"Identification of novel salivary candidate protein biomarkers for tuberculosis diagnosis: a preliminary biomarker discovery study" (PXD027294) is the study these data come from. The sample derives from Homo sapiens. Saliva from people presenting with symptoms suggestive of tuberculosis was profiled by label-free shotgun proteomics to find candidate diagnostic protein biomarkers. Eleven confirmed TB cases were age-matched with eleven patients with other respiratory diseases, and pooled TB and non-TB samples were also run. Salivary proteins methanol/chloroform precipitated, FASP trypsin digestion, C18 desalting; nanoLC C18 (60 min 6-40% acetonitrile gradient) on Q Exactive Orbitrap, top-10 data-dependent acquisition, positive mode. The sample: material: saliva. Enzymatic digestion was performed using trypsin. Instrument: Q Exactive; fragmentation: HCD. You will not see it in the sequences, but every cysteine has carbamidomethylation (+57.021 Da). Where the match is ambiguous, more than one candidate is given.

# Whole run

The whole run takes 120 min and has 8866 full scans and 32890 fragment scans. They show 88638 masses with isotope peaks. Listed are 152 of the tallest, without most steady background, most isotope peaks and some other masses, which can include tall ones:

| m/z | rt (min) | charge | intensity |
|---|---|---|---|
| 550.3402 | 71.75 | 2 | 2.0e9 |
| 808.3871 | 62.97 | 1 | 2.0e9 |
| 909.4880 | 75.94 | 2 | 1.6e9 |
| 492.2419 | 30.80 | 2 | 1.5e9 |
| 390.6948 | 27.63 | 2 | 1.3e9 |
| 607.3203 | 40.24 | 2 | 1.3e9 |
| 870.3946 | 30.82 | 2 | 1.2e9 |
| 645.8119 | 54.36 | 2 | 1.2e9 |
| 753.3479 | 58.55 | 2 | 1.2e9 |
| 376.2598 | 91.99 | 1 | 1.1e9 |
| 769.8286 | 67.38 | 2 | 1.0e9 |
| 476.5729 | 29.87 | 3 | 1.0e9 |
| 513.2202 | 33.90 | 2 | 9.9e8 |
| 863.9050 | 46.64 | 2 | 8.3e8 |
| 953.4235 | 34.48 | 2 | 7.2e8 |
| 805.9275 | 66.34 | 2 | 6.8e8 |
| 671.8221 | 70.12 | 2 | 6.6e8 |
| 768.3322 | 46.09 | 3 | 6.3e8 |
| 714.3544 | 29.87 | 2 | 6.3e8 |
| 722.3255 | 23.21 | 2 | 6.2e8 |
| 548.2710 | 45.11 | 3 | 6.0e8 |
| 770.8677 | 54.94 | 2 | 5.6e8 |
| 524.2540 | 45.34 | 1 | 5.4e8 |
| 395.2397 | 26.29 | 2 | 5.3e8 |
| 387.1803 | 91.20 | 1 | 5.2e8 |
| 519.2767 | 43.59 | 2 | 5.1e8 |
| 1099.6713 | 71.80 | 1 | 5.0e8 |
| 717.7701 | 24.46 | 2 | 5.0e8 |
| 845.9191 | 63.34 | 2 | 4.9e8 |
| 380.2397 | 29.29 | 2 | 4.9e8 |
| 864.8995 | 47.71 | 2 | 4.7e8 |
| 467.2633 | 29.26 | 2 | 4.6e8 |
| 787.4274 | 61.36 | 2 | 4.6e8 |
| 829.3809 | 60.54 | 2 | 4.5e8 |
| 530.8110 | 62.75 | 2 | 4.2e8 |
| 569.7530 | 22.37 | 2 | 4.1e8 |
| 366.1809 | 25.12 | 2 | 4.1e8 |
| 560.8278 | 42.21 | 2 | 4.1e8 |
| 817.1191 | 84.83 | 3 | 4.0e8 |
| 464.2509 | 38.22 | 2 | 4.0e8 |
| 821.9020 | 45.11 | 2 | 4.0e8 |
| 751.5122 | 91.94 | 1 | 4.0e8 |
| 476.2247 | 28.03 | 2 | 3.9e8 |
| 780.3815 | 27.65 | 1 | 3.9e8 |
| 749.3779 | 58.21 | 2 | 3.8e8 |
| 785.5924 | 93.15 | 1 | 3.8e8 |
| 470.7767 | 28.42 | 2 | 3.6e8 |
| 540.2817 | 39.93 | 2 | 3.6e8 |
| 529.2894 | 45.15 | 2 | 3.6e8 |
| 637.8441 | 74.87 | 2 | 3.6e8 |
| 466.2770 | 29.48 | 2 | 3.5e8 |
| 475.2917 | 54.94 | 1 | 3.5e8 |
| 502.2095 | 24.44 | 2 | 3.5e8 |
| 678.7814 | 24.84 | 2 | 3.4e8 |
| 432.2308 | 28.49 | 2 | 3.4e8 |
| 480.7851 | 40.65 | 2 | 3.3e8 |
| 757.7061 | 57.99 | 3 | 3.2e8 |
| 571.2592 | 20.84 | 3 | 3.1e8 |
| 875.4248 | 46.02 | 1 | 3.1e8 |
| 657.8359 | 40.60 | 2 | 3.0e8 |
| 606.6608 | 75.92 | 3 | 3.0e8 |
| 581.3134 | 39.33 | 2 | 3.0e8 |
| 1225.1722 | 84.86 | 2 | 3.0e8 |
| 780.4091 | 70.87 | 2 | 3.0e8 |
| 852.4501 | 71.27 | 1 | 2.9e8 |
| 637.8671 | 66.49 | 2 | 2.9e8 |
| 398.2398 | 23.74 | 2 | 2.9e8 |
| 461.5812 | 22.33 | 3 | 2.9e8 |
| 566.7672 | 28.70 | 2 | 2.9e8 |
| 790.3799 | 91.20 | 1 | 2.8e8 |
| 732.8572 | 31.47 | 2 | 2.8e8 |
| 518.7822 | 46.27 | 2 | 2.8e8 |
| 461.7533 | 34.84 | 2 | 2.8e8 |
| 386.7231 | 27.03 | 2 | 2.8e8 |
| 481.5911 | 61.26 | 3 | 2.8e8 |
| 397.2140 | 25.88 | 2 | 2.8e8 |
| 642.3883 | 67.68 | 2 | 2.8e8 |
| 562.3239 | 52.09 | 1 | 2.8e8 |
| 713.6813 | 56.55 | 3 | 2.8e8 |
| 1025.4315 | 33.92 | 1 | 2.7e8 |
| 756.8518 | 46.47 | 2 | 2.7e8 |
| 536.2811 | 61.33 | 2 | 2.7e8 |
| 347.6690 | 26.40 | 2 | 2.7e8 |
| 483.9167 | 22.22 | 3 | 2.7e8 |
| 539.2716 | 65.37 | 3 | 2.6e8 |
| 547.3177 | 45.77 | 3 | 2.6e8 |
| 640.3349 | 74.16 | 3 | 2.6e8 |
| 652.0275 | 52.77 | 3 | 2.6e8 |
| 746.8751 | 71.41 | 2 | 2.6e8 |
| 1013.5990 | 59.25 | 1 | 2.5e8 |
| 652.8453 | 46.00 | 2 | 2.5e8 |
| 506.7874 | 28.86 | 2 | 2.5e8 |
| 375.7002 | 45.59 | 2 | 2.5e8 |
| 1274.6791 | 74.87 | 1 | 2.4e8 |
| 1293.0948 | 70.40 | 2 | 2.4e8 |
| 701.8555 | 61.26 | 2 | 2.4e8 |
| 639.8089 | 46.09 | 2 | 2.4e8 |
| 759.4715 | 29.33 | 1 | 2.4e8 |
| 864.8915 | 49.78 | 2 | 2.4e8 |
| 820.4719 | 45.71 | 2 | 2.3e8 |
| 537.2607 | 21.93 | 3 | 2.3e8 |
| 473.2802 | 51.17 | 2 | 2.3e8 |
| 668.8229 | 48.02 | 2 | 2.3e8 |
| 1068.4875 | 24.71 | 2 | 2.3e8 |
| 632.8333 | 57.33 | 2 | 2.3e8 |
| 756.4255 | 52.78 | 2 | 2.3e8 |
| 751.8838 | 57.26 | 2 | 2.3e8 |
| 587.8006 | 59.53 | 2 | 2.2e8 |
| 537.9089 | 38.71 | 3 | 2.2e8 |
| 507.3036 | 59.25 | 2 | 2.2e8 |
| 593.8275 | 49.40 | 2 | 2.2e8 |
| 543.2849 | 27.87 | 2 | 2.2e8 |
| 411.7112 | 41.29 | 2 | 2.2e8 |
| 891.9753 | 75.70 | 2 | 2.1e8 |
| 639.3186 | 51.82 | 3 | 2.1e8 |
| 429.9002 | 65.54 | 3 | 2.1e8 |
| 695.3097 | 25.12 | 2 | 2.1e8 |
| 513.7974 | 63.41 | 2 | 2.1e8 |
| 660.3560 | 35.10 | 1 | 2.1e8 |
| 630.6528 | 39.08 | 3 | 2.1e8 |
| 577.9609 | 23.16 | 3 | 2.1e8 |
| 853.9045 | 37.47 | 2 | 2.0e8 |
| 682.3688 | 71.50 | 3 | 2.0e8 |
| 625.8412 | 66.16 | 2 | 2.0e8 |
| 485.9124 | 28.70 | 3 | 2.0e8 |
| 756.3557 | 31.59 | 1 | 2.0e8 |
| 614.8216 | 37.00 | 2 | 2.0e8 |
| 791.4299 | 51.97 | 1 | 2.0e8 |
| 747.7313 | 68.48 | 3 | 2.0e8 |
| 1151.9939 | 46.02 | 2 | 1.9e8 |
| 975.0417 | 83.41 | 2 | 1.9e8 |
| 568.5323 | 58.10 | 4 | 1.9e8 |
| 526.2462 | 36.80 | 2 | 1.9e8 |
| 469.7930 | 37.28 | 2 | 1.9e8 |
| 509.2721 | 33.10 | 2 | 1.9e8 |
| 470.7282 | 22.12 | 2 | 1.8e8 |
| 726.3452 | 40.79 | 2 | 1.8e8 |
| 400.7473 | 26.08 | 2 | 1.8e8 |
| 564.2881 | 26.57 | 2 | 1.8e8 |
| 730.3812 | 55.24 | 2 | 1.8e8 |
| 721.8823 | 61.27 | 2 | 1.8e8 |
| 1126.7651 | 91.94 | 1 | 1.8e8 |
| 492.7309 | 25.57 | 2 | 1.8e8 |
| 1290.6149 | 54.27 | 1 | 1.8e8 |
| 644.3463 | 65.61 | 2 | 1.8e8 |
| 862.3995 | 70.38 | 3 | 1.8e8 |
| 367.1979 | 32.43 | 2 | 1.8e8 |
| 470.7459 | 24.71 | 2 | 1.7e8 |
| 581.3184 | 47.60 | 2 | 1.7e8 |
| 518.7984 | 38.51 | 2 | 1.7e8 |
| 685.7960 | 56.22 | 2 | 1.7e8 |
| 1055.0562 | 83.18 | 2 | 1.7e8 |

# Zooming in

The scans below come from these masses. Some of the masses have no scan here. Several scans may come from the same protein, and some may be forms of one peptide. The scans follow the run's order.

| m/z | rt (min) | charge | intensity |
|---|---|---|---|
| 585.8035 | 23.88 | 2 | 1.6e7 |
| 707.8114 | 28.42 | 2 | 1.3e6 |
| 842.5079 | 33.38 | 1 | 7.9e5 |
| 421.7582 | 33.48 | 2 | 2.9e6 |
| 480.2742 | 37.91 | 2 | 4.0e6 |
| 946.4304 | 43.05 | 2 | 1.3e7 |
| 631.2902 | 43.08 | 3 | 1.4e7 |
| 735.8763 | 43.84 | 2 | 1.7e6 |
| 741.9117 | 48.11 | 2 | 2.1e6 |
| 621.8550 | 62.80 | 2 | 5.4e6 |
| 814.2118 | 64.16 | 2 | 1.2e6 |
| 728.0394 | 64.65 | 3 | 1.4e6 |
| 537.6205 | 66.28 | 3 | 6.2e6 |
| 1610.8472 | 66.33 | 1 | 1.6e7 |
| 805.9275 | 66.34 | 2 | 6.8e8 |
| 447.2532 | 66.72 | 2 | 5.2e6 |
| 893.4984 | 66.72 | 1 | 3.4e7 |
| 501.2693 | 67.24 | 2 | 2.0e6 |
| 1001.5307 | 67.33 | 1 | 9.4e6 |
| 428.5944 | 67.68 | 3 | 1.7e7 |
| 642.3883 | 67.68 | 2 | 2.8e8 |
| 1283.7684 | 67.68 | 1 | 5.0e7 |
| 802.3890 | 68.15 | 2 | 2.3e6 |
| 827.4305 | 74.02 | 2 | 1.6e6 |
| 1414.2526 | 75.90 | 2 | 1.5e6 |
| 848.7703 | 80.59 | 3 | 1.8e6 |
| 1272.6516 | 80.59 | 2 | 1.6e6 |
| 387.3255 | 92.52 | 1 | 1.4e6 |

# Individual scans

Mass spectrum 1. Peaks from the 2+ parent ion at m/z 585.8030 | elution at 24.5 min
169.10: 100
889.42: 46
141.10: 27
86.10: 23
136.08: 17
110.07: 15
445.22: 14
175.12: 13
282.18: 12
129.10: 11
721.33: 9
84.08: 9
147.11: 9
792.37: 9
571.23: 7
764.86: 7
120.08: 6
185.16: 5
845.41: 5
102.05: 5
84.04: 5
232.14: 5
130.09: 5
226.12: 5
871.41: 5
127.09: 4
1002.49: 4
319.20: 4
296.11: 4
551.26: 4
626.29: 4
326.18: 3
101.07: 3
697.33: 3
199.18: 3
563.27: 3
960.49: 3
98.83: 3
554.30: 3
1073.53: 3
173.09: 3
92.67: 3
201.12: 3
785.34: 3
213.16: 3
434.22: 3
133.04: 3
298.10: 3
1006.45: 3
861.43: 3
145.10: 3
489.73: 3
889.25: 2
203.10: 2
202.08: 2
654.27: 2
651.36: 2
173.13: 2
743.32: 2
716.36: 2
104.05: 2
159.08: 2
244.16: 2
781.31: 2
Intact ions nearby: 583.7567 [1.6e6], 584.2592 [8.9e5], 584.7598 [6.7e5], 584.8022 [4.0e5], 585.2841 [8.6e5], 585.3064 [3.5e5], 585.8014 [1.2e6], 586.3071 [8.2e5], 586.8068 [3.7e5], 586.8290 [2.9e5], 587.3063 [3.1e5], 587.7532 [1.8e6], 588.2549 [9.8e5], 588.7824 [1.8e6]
Best candidate: PALPAGTEDTAK, 0.99
Protein: Gelsolin (GSN, P06396)
Assigned peaks: 84.04 (imm E-H2O), 84.08 (imm K-NH3), 86.10 (imm L/I), 102.05 (imm E), 129.10 (y1-H2O), 130.09 (y1-NH3), 141.10 (a2), 145.10 (int(TA-CO)), 147.11 (y1), 159.08 (int(GT)), 169.10 (b2), 173.09 (int(TA)), 201.12 (y2-NH3), 226.12 (int(PAG)), 282.18 (b3), 319.20 (y3), 434.22 (y4), 445.22 (y9(2+)), 563.27 (y5), 571.23 (int(PAGTED)), 721.33 (y7), 792.37 (y8), 871.41 (y9-H2O), 889.42 (y9), 1073.53 (y11)

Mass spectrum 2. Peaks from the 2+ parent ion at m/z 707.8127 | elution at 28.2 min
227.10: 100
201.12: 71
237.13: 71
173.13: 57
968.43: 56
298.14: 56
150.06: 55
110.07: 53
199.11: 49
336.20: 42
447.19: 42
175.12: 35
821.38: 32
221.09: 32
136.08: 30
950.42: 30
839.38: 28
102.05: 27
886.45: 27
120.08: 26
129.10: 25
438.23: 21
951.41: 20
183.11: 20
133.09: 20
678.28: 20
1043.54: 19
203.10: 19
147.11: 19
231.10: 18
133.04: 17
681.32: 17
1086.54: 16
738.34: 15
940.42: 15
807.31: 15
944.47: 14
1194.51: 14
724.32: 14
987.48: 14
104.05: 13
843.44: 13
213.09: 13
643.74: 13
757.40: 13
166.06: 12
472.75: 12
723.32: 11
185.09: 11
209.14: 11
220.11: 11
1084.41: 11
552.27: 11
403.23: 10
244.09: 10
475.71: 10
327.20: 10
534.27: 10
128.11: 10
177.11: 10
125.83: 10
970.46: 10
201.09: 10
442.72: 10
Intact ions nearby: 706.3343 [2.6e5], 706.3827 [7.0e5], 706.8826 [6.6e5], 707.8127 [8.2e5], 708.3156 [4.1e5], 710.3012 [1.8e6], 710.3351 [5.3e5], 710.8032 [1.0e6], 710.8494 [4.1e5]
Best candidate: VHVSEEGTEPEAM, 0.99
Protein: Gelsolin (GSN, P06396)
Assigned peaks: 102.05 (imm E), 104.05 (imm M), 110.07 (imm H), 150.06 (y1), 209.14 (a2), 221.09 (y2), 237.13 (b2), 298.14 (int(PEA)), 336.20 (b3), 447.19 (y4), 475.71 (b9-H2O(2+)), 534.27 (b5-H2O), 552.27 (b5), 681.32 (b6), 738.34 (b7), 821.38 (b8-H2O), 839.38 (b8), 950.42 (b9-H2O), 968.43 (b9), 1194.51 (b11)

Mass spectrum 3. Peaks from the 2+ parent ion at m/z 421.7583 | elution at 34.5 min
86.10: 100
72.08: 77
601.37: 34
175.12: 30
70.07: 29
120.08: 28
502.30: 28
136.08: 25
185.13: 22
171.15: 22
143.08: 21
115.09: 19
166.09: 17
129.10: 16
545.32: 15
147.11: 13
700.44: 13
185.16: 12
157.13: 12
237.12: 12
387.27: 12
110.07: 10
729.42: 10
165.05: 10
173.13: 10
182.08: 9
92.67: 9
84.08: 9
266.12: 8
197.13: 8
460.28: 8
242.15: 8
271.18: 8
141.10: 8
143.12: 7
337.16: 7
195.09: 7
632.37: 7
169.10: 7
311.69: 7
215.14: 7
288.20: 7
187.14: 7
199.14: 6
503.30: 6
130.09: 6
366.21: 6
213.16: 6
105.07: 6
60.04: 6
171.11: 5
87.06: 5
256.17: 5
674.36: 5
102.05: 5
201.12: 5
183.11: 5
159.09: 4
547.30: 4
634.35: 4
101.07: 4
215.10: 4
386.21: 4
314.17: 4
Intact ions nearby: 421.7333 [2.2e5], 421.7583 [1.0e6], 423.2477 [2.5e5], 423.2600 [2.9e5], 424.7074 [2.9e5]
Best candidate: AAVVDVIR, 0.99
Protein: Prolactin-inducible protein (PIP, P12273)
Assigned peaks: 72.08 (imm V), 86.10 (imm L/I), 115.09 (a2), 143.08 (b2), 143.12 (int(AV-CO)), 171.11 (int(AV)), 171.15 (int(VV-CO)), 175.12 (y1), 185.16 (int(VI-CO)), 199.14 (int(VV)), 213.16 (int(VI)), 215.10 (int(VD)), 242.15 (b3), 271.18 (y2-NH3), 288.20 (y2), 314.17 (int(VVD)), 387.27 (y3), 502.30 (y4), 601.37 (y5), 700.44 (y6)

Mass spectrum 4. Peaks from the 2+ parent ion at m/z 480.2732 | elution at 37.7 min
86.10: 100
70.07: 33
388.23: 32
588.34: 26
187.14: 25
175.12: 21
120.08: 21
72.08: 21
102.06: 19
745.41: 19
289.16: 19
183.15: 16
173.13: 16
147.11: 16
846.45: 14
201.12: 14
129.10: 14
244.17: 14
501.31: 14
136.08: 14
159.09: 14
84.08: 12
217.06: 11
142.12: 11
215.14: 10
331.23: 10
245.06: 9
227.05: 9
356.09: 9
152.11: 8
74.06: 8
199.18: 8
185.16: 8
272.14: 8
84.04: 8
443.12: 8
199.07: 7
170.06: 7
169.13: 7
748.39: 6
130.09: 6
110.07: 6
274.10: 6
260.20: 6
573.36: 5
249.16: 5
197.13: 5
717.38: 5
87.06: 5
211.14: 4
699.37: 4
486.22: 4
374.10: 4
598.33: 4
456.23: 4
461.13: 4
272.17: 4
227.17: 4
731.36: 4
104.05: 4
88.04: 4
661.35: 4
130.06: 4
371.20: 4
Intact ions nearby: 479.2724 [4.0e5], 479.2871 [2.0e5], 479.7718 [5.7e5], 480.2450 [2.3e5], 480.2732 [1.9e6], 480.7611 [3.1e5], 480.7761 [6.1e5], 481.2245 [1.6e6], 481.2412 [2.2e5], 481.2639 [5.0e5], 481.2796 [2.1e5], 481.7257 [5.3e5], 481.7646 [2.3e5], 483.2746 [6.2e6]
Best candidate: LTGDLEALK, 0.99
Protein: Rho GDP-dissociation inhibitor 2 (ARHGDIB, P52566)
Assigned peaks: 74.06 (imm T), 84.04 (imm E-H2O), 84.08 (imm K-NH3), 86.10 (imm L/I), 88.04 (imm D), 102.06 (imm E), 129.10 (y1-H2O), 130.09 (y1-NH3), 147.11 (y1), 187.14 (a2), 197.13 (b2-H2O), 215.14 (b2), 244.17 (a3), 260.20 (y2), 274.10 (int(TGD)), 331.23 (y3), 573.36 (y5), 745.41 (y7), 846.45 (y8)

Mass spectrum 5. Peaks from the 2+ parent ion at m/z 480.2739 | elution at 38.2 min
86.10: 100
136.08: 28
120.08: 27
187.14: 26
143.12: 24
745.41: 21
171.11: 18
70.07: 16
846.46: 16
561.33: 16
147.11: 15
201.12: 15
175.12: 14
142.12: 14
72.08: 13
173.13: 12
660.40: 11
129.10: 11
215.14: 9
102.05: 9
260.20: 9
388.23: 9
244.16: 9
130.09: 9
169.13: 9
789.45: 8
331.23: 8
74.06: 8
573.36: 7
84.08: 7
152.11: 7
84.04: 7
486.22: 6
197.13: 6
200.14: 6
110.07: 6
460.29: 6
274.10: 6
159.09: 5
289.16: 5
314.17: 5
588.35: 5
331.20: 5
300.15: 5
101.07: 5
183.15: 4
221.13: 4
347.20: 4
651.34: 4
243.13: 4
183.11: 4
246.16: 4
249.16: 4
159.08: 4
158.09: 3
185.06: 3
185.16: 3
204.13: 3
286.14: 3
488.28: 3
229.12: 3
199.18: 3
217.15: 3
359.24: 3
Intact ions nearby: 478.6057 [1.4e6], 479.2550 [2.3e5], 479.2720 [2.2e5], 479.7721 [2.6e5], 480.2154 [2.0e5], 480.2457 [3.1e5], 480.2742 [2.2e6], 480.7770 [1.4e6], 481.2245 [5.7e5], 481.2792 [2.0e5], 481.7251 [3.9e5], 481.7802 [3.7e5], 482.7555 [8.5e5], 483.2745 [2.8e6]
The same precursor as scan 4. The peaks in common include scan 4's b2, y1, y2, y3, y5, y7 and y8.
Best candidate: LTGDLEALK, 0.99
Protein: Rho GDP-dissociation inhibitor 2 (ARHGDIB, P52566)
Assigned peaks: 74.06 (imm T), 84.04 (imm E-H2O), 84.08 (imm K-NH3), 86.10 (imm L/I), 102.05 (imm E), 129.10 (y1-H2O), 130.09 (y1-NH3), 147.11 (y1), 187.14 (a2), 197.13 (b2-H2O), 215.14 (b2), 244.16 (a3), 260.20 (y2), 274.10 (int(TGD)), 286.14 (int(GDL)), 314.17 (int(LEA)), 331.23 (y3), 573.36 (y5), 745.41 (y7), 846.46 (y8)

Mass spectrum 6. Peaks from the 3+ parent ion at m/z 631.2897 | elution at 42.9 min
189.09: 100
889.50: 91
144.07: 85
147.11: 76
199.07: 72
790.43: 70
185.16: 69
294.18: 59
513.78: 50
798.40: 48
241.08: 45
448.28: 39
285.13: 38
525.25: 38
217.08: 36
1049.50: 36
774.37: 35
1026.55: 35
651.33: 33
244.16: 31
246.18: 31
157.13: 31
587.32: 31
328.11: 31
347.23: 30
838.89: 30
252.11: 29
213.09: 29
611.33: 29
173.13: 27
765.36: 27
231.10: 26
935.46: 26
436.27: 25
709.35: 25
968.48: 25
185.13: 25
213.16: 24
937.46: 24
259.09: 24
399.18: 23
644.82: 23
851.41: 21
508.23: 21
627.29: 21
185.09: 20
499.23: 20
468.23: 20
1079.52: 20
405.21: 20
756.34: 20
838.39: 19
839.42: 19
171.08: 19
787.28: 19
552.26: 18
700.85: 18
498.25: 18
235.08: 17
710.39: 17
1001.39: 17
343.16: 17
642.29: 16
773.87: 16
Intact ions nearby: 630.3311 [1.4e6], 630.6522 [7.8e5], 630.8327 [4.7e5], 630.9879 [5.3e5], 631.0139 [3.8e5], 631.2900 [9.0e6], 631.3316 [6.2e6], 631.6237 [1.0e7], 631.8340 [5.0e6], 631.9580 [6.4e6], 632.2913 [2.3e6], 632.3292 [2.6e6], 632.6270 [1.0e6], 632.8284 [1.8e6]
Best candidate: DTEEEDFHVDQVTTVK, 0.99
Protein: Alpha-1-antitrypsin (SERPINA1, P01009)
Assigned peaks: 147.11 (y1), 189.09 (a2), 199.07 (b2-H2O), 217.08 (b2), 246.18 (y2), 328.11 (b3-H2O), 343.16 (int(VDQ)), 347.23 (y3), 448.28 (y4), 499.23 (int(DFHV)), 513.78 (y9(2+)), 587.32 (y10(2+)), 644.82 (y11(2+)), 700.85 (y12-NH3(2+)), 709.35 (y12(2+)), 765.36 (y13-NH3(2+)), 773.87 (y13(2+)), 790.43 (y7), 838.39 (y14(2+)), 838.89 (y14(2+) M+1), 889.50 (y8), 1026.55 (y9)

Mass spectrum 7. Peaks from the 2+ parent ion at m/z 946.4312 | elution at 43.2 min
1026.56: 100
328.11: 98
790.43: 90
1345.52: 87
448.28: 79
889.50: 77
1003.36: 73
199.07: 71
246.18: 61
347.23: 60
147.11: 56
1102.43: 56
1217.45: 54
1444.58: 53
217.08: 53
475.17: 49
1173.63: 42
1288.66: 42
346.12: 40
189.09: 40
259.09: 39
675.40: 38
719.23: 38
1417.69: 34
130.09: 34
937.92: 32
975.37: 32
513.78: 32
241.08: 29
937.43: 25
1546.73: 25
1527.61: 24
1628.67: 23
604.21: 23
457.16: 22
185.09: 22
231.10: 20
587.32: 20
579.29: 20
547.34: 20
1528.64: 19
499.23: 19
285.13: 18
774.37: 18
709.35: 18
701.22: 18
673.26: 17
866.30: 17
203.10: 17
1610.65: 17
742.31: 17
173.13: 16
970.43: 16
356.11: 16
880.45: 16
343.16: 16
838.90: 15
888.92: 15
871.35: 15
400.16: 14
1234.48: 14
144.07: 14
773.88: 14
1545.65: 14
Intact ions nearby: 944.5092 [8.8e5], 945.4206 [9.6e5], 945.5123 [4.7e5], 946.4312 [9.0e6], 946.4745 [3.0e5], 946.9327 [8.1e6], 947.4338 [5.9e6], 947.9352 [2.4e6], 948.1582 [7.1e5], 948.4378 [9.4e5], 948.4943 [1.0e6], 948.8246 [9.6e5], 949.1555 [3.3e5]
The same neutral mass as scan 6, at another charge and at about the same time. Shared peaks include scan 6's y4, y7, y8, y9, y9(2+), y10(2+), y12(2+) and y13(2+).
Best candidate: DTEEEDFHVDQVTTVK, 0.99
Protein: Alpha-1-antitrypsin (SERPINA1, P01009)
Assigned peaks: 130.09 (y1-NH3), 147.11 (y1), 185.09 (int(TT-H2O)), 189.09 (a2), 199.07 (b2-H2O), 203.10 (int(TT)), 217.08 (b2), 231.10 (int(TE)), 241.08 (int(EE-H2O)), 246.18 (y2), 259.09 (int(EE)), 285.13 (int(FH)), 328.11 (b3-H2O), 343.16 (int(VDQ)), 346.12 (b3), 347.23 (y3), 400.16 (int(DFH)), 448.28 (y4), 457.16 (b4-H2O), 475.17 (b4), 499.23 (int(DFHV)), 513.78 (y9(2+)), 547.34 (y5), 587.32 (y10(2+)), 604.21 (b5), 673.26 (b11(2+)), 675.40 (y6), 701.22 (b6-H2O), 709.35 (y12(2+)), 719.23 (b6), 773.88 (y13(2+)), 774.37 (y13(2+) M+1), 790.43 (y7), 866.30 (b7), 888.92 (y15(2+)), 889.50 (y8), 937.43 (parent-H2O(2+)), 937.92 (parent-NH3(2+)), 975.37 (a8), 1003.36 (b8), 1026.56 (y9), 1102.43 (b9), 1173.63 (y10), 1217.45 (b10), 1288.66 (y11), 1345.52 (b11), 1417.69 (y12), 1444.58 (b12), 1527.61 (b13-H2O), 1546.73 (y13), 1628.67 (b14-H2O)

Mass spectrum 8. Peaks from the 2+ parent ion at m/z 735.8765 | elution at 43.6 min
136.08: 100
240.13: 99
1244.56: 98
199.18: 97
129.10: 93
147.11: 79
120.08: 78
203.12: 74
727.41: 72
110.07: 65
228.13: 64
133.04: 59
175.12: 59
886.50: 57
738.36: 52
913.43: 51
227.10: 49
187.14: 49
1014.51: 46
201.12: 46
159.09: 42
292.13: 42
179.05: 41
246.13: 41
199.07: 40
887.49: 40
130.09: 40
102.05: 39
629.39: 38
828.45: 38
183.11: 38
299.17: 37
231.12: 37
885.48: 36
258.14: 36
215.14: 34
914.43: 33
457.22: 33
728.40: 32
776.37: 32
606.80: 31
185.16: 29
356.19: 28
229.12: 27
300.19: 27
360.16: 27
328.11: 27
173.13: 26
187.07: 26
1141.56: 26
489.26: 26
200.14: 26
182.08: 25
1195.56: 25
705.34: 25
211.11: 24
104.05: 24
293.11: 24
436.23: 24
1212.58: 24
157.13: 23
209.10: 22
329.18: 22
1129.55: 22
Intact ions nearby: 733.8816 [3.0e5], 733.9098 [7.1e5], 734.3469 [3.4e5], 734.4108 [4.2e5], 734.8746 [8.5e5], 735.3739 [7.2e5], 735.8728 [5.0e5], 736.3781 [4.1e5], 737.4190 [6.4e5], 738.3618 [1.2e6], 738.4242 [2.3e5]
Best candidate: LIDDGETPEAAALR, 0.90
Protein: ADP-sugar pyrophosphatase (NUDT5, Q9UKK9)
Assigned peaks: 102.05 (imm E), 175.12 (y1), 199.18 (a2), 457.22 (b4), 727.41 (y7), 828.45 (y8), 1014.51 (y10), 1129.55 (y11), 1244.56 (y12)

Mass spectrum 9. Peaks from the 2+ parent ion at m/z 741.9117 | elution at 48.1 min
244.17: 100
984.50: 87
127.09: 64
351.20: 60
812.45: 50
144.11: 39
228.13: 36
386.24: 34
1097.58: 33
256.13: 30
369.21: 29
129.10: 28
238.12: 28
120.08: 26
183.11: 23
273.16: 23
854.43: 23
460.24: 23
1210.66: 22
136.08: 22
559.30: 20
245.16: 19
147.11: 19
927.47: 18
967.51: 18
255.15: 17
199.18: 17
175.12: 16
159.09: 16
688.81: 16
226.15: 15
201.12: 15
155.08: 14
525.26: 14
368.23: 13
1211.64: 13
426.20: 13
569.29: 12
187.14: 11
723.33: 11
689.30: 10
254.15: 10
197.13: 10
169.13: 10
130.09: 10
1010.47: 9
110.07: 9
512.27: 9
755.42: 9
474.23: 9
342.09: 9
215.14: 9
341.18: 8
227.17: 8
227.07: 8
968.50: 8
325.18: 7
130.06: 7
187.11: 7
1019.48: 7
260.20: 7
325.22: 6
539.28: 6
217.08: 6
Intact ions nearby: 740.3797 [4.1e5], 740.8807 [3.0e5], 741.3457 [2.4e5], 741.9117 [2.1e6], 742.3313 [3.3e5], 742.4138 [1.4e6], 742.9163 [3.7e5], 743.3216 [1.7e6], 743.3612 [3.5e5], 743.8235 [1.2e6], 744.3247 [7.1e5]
Best candidate: K[Carbamyl]TLLGDGPVVTDPK, 0.90
Protein: Rho GDP-dissociation inhibitor 2 (ARHGDIB, P52566)
Assigned peaks: 127.09 (int(GP-CO)), 129.10 (y1-H2O), 130.09 (y1-NH3), 144.11 (a1), 147.11 (y1), 155.08 (int(GP)), 169.13 (int(PV-CO)), 183.11 (int(VT-H2O)), 187.14 (int(TL-CO)), 197.13 (int(PV)), 199.18 (int(LL-CO)), 201.12 (int(VT)), 215.14 (int(TL)), 217.08 (int(TD)), 226.15 (y2-H2O), 227.17 (int(LL)), 244.17 (y2), 245.16 (a2), 254.15 (int(GPV)), 255.15 (b2-H2O), 256.13 (b2-NH3), 273.16 (b2), 341.18 (y3-H2O), 368.23 (b3-H2O), 369.21 (b3-NH3), 386.24 (b3), 460.24 (y4), 512.27 (int(PVVTD)), 559.30 (y5), 755.42 (y7), 812.45 (y8), 927.47 (y9), 984.50 (y10), 1097.58 (y11), 1210.66 (y12)

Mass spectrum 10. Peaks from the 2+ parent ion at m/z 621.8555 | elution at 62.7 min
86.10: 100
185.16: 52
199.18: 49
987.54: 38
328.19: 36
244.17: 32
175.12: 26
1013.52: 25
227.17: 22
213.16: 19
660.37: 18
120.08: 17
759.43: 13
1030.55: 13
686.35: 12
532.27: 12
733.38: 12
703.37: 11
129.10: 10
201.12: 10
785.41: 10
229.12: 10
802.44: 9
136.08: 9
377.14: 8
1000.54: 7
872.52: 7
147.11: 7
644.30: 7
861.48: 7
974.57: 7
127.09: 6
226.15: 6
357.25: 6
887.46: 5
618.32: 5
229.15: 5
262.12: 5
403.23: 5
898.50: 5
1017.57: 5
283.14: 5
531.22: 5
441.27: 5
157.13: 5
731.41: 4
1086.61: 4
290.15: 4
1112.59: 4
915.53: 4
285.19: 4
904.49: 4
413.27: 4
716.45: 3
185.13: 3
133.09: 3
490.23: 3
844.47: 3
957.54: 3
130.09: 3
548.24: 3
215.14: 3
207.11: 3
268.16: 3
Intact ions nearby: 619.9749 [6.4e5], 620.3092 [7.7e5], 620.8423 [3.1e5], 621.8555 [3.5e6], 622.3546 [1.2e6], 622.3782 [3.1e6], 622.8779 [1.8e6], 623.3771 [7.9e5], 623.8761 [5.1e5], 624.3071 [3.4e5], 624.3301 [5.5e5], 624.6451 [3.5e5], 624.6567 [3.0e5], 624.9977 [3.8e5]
Best candidate: IVDLVK[Carbamyl]ELDR, 0.90
Protein: Alpha-1-antitrypsin (SERPINA1, P01009)
Assigned peaks: 86.10 (imm L/I), 175.12 (y1), 185.16 (a2), 201.12 (int(DL-CO)), 213.16 (b2), 229.12 (int(DL)), 290.15 (y2), 328.19 (b3), 403.23 (y3), 413.27 (a4), 441.27 (b4), 532.27 (y4), 686.35 (y5-NH3), 703.37 (y5), 785.41 (y6-NH3), 802.44 (y6), 898.50 (y7-NH3), 915.53 (y7), 1013.52 (y8-NH3), 1030.55 (y8), 1112.59 (y9-NH3)

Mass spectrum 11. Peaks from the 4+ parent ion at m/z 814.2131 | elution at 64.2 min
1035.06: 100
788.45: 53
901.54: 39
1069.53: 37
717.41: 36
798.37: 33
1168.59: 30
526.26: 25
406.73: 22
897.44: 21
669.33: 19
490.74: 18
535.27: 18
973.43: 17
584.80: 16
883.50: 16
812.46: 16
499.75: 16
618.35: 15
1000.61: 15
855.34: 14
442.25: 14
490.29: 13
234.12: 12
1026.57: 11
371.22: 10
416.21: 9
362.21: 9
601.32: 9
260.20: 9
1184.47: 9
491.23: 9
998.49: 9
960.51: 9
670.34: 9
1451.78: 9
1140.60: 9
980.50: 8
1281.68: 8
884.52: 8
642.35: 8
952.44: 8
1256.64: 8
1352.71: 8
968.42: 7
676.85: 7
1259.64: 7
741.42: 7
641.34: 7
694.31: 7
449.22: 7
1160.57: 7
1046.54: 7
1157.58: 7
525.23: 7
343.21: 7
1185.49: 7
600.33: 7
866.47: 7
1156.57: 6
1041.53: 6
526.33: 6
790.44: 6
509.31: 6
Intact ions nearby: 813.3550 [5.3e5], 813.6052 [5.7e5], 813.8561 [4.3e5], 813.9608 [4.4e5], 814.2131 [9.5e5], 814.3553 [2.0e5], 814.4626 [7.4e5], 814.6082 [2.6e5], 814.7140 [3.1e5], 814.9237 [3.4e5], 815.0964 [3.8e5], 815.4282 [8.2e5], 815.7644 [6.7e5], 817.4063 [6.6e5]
Best candidate: IIIKN[Deamidated]FDIPKSVRPNDEVTAVLAVQTELK selected as M+2, 0.80; IIIKNFDIPKSVRPNDEVTAVLAVQTELK selected as M+3, 0.05; other, 0.15
The extra dalton could be deamidation or an isotope peak.
Protein: Prolactin-inducible protein (PIP, P12273)
Assigned peaks, assuming the first: 260.20 (y2), 343.21 (int(SVR)), 371.22 (y3-H2O), 490.29 (y4), 509.31 (b13(3+)), 601.32 (y5-NH3), 618.35 (y5), 717.41 (y6), 788.45 (y7), 901.54 (y8), 1000.61 (y9), 1035.06 (y19(2+))

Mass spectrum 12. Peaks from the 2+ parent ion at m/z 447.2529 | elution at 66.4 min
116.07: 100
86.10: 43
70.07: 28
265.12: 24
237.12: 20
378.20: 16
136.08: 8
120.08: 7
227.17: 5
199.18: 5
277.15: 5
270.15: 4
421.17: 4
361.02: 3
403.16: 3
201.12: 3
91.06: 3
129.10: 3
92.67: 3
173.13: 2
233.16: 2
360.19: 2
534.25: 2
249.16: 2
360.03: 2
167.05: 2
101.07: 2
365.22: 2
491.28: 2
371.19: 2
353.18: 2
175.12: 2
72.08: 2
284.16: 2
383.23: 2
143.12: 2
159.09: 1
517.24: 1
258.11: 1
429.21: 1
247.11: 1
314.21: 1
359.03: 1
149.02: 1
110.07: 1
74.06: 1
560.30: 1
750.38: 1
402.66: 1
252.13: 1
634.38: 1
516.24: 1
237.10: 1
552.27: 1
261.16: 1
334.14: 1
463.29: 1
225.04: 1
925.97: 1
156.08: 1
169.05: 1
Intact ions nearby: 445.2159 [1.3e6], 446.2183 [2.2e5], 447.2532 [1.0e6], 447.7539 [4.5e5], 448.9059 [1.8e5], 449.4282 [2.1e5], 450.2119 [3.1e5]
Best candidate: TYLISSIP, 0.85; other, 0.15
Protein: Prolactin-inducible protein (PIP, P12273)
Assigned peaks: 70.07 (imm P), 74.06 (a1), 86.10 (imm L/I), 116.07 (y1), 136.08 (imm Y), 173.13 (int(IS-CO)), 199.18 (int(LI-CO)), 201.12 (int(IS)), 227.17 (int(LI)), 237.12 (a2), 247.11 (b2-H2O), 249.16 (int(YL-CO)), 265.12 (b2), 277.15 (int(YL)), 314.21 (int(LIS)), 360.19 (b3-H2O), 378.20 (b3), 463.29 (a4), 491.28 (b4), 560.30 (b5-H2O)

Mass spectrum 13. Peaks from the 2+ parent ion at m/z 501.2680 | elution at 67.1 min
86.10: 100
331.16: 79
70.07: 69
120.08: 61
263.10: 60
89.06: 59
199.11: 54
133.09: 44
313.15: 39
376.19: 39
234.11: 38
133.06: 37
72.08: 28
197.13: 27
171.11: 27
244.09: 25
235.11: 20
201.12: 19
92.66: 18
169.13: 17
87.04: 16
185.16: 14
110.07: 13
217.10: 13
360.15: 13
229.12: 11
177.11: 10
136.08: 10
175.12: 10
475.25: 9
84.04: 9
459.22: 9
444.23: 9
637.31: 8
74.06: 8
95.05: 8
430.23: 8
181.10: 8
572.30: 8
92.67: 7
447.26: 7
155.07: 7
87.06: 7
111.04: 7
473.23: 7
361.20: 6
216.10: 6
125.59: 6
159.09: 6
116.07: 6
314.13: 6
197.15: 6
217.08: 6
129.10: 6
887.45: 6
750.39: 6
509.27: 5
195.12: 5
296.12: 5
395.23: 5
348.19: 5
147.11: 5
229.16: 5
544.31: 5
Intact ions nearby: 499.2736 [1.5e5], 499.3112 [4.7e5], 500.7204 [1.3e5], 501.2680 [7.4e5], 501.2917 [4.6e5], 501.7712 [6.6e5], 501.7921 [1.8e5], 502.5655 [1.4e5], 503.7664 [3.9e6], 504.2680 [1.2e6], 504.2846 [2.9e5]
Best candidate: FDLVPVPTN, 0.99
Protein: Gelsolin (GSN, P06396)
Assigned peaks: 70.07 (imm P), 72.08 (imm V), 74.06 (imm T), 86.10 (imm L/I), 87.06 (imm N), 120.08 (imm F), 133.06 (y1), 169.13 (int(VP-CO)), 171.11 (int(PT-CO)), 181.10 (int(PT-H2O)), 197.13 (int(VP)), 199.11 (int(PT)), 201.12 (int(DL-CO)), 216.10 (y2-H2O), 217.08 (y2-NH3), 229.12 (int(DL)), 234.11 (y2), 235.11 (a2), 263.10 (b2), 313.15 (y3-H2O), 314.13 (y3-NH3), 331.16 (y3), 348.19 (a3), 376.19 (b3), 395.23 (int(PVPT)), 447.26 (a4), 475.25 (b4), 509.27 (y5-H2O), 544.31 (a5), 572.30 (b5)

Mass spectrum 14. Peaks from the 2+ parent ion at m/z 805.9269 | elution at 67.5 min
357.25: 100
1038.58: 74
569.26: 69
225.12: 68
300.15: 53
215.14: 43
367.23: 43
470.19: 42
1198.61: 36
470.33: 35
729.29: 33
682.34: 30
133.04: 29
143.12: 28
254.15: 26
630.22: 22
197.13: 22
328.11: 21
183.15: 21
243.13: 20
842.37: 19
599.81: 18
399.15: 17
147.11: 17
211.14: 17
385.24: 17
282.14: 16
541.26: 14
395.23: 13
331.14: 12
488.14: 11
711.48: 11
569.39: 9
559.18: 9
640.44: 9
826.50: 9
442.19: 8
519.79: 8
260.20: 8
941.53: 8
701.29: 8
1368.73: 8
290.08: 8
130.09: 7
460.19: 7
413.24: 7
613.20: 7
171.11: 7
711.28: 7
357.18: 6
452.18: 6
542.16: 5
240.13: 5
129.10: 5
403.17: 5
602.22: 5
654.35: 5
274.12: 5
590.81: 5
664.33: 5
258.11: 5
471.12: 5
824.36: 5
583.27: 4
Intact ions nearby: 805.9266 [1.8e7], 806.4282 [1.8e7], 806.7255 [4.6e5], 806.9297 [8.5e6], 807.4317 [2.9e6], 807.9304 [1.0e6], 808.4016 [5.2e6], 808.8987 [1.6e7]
Best candidate: ELGICPDDAAVIPIK, 0.99
Protein: Prolactin-inducible protein (PIP, P12273)
Assigned peaks: 129.10 (y1-H2O), 130.09 (y1-NH3), 133.04 (imm C(cam)), 143.12 (int(LG-CO)), 147.11 (y1), 171.11 (int(LG)), 183.15 (int(IP-CO)), 211.14 (int(IP)), 215.14 (a2), 225.12 (b2-H2O), 243.13 (b2), 258.11 (int(DAA)), 260.20 (y2), 274.12 (int(IC)), 282.14 (b3-H2O), 300.15 (b3), 328.11 (int(PDD)), 331.14 (int(GIC)), 357.18 (int(DAAV)), 357.25 (y3), 385.24 (a4), 395.23 (b4-H2O), 399.15 (int(PDDA)), 413.24 (b4), 470.19 (int(PDDAA)), 470.33 (y4), 488.14 (int(CPDD)), 519.79 (y10(2+)), 569.26 (int(PDDAAV)), 590.81 (y11-H2O(2+)), 599.81 (y11(2+)), 640.44 (y6), 711.48 (y7), 826.50 (y8), 941.53 (y9), 1038.58 (y10), 1198.61 (y11)

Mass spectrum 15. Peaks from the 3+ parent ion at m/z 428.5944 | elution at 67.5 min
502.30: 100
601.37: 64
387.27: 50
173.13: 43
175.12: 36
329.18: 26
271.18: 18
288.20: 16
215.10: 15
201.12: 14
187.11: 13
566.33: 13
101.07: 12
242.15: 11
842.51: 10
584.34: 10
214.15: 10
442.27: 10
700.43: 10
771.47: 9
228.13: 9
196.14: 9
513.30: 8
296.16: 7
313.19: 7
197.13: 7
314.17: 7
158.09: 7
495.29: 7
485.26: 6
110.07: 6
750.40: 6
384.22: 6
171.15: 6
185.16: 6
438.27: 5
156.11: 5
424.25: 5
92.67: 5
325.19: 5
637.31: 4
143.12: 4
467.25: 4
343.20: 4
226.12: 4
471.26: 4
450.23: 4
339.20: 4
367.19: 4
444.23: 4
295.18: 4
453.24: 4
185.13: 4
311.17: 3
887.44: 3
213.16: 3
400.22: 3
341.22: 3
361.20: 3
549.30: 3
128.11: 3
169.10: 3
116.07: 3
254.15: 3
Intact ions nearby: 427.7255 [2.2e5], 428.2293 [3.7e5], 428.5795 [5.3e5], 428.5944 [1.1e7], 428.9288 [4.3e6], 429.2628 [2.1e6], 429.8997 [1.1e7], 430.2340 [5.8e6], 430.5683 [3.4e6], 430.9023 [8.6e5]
Compared with scan 3, this peptide measures about 441.26 Da heavier. Shared peaks include that scan's y1, y2, y3, y4, y5 and y6. Moved by the same mass: that scan's b2 to 584.34 (b6 here).
Best candidate: TVQIAAVVDVIR, 0.99
Protein: Prolactin-inducible protein (PIP, P12273)
Assigned peaks: 101.07 (imm Q), 158.09 (y1-NH3), 173.13 (a2), 175.12 (y1), 185.13 (int(IA)), 185.16 (int(VI-CO)), 187.11 (int(VD-CO)), 201.12 (b2), 213.16 (int(VI)), 214.15 (int(QI-CO)), 215.10 (int(VD)), 228.13 (int(VQ)), 242.15 (int(QI)), 271.18 (y2-NH3), 288.20 (y2), 311.17 (b3-H2O), 313.19 (int(QIA)), 314.17 (int(VVD)), 329.18 (b3), 341.22 (int(VQI)), 384.22 (int(QIAA)), 387.27 (y3), 424.25 (b4-H2O), 442.27 (b4), 495.29 (b5-H2O), 502.30 (y4), 513.30 (b5), 566.33 (b6-H2O), 584.34 (b6), 601.37 (y5), 700.43 (y6), 771.47 (y7), 842.51 (y8)

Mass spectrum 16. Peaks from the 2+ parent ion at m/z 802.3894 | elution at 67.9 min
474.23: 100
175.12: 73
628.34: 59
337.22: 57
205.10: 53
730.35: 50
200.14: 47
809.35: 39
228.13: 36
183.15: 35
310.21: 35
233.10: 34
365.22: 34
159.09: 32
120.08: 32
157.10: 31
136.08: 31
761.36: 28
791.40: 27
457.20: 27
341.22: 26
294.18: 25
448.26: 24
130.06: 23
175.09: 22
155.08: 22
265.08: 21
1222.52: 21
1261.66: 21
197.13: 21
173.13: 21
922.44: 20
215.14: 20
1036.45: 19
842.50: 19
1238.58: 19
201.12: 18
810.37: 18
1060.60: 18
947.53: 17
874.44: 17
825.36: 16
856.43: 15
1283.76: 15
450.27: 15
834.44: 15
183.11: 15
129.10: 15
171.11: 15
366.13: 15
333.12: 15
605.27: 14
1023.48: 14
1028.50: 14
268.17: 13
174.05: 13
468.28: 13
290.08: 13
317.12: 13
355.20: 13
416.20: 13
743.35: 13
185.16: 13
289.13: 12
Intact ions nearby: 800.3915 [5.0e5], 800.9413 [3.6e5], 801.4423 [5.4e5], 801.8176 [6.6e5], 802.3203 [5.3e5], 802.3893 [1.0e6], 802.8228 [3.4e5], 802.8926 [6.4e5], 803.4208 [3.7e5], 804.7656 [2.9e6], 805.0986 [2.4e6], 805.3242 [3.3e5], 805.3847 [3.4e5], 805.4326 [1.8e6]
Best candidate: LTLVCESAPGPITMD, 0.85; other, 0.15
Protein: Rho GDP-dissociation inhibitor 2 (ARHGDIB, P52566)
Assigned peaks: 197.13 (b2-H2O), 215.14 (b2), 265.08 (y2), 310.21 (b3-H2O), 366.13 (y3), 730.35 (y7), 856.43 (b8-H2O), 874.44 (b8), 1028.50 (b10)

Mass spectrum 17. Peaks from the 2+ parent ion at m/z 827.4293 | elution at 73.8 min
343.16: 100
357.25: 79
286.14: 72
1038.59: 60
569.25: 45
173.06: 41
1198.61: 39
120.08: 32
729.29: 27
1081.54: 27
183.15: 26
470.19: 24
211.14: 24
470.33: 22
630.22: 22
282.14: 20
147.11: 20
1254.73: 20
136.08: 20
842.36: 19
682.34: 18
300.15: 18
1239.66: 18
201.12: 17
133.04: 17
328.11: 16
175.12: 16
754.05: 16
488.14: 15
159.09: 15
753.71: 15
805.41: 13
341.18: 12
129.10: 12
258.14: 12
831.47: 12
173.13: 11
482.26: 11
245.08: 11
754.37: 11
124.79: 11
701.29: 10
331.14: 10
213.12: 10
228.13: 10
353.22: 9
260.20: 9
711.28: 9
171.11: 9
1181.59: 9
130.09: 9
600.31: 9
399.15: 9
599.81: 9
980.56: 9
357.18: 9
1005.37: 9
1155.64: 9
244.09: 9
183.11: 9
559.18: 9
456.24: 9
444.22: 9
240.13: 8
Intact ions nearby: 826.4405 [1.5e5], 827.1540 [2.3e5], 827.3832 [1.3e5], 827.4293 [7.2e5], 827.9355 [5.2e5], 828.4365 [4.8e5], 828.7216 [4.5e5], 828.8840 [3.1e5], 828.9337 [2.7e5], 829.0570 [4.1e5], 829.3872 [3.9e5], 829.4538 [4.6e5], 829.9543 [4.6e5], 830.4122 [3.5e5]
Compared with scan 14, the neutral mass is about 43.00 Da heavier. The peaks in common include scan 14's y1, y2, y3, y4, y10, y11 and y11(2+). Moved by the same mass: that scan's b2 to 286.14, b3 to 343.16, b4 to 456.24.
Best candidate: [Carbamyl]-ELGICPDDAAVIPIK, 0.90
Protein: Prolactin-inducible protein (PIP, P12273)
Assigned peaks: 129.10 (y1-H2O), 130.09 (y1-NH3), 133.04 (imm C(cam)), 147.11 (y1), 173.06 (b1), 258.14 (a2), 260.20 (y2), 286.14 (b2), 328.11 (int(PDD)), 331.14 (int(GIC)), 343.16 (b3), 357.18 (int(DAAV)), 357.25 (y3), 399.15 (int(PDDA)), 444.22 (int(LGIC)), 456.24 (b4), 470.19 (int(PDDAA)), 470.33 (y4), 488.14 (int(CPDD)), 569.25 (int(PDDAAV)), 599.81 (y11(2+)), 600.31 (y11(2+) M+1), 1038.59 (y10), 1181.59 (y11-NH3), 1198.61 (y11)

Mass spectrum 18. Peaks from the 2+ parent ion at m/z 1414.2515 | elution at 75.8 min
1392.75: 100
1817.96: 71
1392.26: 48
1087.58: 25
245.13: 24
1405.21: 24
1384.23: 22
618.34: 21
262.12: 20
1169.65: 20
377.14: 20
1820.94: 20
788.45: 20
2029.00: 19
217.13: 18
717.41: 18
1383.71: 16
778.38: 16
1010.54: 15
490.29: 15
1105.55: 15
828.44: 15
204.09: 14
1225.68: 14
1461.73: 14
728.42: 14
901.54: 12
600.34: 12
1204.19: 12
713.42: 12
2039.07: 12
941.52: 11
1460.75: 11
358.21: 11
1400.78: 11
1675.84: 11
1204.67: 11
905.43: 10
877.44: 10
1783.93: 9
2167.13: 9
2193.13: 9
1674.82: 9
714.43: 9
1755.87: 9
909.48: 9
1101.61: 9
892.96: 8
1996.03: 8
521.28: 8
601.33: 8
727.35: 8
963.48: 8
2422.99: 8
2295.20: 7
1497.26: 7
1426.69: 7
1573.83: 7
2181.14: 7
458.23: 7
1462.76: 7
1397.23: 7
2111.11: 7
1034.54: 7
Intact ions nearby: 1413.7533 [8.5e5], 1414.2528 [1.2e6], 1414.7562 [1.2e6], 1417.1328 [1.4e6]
Best candidate: NFDIPKSVRPNDE[Carboxy]VTAVLAVQTELK, 0.35; other, 0.65
Protein: Prolactin-inducible protein (PIP, P12273), if the peptide is right
Assigned peaks: 262.12 (b2), 377.14 (b3), 458.23 (int(VQTE)), 490.29 (y4), 600.34 (y5-H2O), 601.33 (y5-NH3), 618.34 (y5), 717.41 (y6), 788.45 (y7), 828.44 (y15-H2O(2+)), 877.44 (y16-NH3(2+)), 901.54 (y8), 905.43 (b16-H2O(2+)), 1169.65 (y21(2+)), 1383.71 (b12), 1405.21 (parent-H2O(2+)), 2111.11 (b19), 2193.13 (b20-NH3)

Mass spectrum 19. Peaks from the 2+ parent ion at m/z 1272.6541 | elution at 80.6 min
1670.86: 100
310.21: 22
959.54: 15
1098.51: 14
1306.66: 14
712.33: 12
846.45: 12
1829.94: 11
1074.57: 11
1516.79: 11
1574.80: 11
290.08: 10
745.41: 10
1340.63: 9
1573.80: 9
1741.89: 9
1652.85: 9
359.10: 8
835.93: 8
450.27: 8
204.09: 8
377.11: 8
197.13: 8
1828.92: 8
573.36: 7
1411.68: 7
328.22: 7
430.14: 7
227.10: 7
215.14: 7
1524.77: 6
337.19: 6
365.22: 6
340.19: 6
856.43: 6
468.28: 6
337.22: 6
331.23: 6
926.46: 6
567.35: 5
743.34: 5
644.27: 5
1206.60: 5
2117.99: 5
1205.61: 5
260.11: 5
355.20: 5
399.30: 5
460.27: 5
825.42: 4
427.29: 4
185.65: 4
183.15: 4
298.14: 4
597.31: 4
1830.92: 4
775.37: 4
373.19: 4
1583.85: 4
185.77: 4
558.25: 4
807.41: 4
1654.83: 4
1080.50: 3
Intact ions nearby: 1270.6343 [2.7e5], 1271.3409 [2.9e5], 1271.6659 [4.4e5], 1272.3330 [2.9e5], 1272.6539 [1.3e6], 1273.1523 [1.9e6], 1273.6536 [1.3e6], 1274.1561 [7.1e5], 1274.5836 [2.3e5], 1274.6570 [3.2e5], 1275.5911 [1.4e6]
Relative to scan 16, this peptide measures about 940.53 Da heavier. The peaks in common include scan 16's b2. Shifted by that mass: that scan's y2 to 1205.61 (y11 here), y3 to 1306.66 (y12 here), y7 to 1670.86 (y16 here).
Best candidate: LTLVCESAPGPITMDLTGDLEALK, 0.99
Protein: Rho GDP-dissociation inhibitor 2 (ARHGDIB, P52566)
Assigned peaks: 197.13 (b2-H2O), 215.14 (b2), 260.11 (int(VC)), 290.08 (int(CE)), 310.21 (b3-H2O), 328.22 (b3), 331.23 (y3), 359.10 (int(CES-H2O)), 365.22 (int(PGPI)), 373.19 (int(LVC)), 377.11 (int(CES)), 399.30 (a4), 427.29 (b4), 460.27 (y4), 558.25 (int(PITMD)), 573.36 (y5), 597.31 (int(PGPITM)), 745.41 (y7), 835.93 (y16(2+)), 846.45 (y8), 856.43 (b8-H2O), 959.54 (y9), 1074.57 (y10), 1205.61 (y11), 1306.66 (y12), 1516.79 (y14), 1573.80 (y15), 1574.80 (y15 M+1), 1652.85 (y16-H2O), 1670.86 (y16), 1741.89 (y17), 1828.92 (y18), 2117.99 (y20)

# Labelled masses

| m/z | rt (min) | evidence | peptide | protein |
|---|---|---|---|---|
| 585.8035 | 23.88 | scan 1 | PALPAGTEDTAK | GSN |
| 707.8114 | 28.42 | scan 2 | VHVSEEGTEPEAM | GSN |
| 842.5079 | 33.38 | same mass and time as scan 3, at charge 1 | AAVVDVIR | PIP |
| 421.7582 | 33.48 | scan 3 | AAVVDVIR | PIP |
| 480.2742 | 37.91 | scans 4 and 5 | LTGDLEALK | ARHGDIB |
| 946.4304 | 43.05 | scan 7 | DTEEEDFHVDQVTTVK | SERPINA1 |
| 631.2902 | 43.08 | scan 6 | DTEEEDFHVDQVTTVK | SERPINA1 |
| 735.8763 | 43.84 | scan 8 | LIDDGETPEAAALR | NUDT5 |
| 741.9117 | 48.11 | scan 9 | K[Carbamyl]TLLGDGPVVTDPK | ARHGDIB |
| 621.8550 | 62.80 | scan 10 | IVDLVK[Carbamyl]ELDR | SERPINA1 |
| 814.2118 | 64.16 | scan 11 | IIIKN[Deamidated]FDIPKSVRPNDEVTAVLAVQTELK selected as M+2 (uncertain) | PIP |
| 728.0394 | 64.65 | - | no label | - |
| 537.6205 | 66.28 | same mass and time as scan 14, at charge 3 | ELGICPDDAAVIPIK | PIP |
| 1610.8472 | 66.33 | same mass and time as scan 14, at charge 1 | ELGICPDDAAVIPIK | PIP |
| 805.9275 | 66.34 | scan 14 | ELGICPDDAAVIPIK | PIP |
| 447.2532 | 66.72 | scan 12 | TYLISSIP | PIP |
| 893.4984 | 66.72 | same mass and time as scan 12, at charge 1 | TYLISSIP | PIP |
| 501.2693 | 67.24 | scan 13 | FDLVPVPTN | GSN |
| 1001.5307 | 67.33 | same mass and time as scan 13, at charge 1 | FDLVPVPTN | GSN |
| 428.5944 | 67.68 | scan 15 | TVQIAAVVDVIR | PIP |
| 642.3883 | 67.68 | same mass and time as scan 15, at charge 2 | TVQIAAVVDVIR | PIP |
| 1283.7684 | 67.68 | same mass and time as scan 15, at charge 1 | TVQIAAVVDVIR | PIP |
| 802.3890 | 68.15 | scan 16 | LTLVCESAPGPITMD | ARHGDIB |
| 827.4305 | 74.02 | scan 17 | [Carbamyl]-ELGICPDDAAVIPIK | PIP |
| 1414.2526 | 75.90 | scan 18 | NFDIPKSVRPNDE[Carboxy]VTAVLAVQTELK (only a guess) | PIP, if the peptide is right |
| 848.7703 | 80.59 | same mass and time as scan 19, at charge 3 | LTLVCESAPGPITMDLTGDLEALK | ARHGDIB |
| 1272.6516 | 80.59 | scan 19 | LTLVCESAPGPITMDLTGDLEALK | ARHGDIB |
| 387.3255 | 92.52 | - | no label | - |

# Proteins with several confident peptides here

- Scans 1, 2 and 13: 3 peptides of Gelsolin (GSN, P06396). These scans cover residues 76-84, 258-270 and 278-289 of its 782 residues.
- Scans 3, 11, 12, 14, 15 and 17: 5 peptides of Prolactin-inducible protein (PIP, P12273). These scans cover residues 35-63, 70-77 and 107-133 of its 146 residues. Scan 18 may belong here too.
- Scans 4, 5, 9, 16 and 19: 4 peptides of Rho GDP-dissociation inhibitor 2 (ARHGDIB, P52566). These scans cover residues 50-63 and 72-95 of its 201 residues.
- Scans 6, 7 and 10: 2 peptides of Alpha-1-antitrypsin (SERPINA1, P01009). These scans cover residues 193-202 and 226-241 of its 418 residues.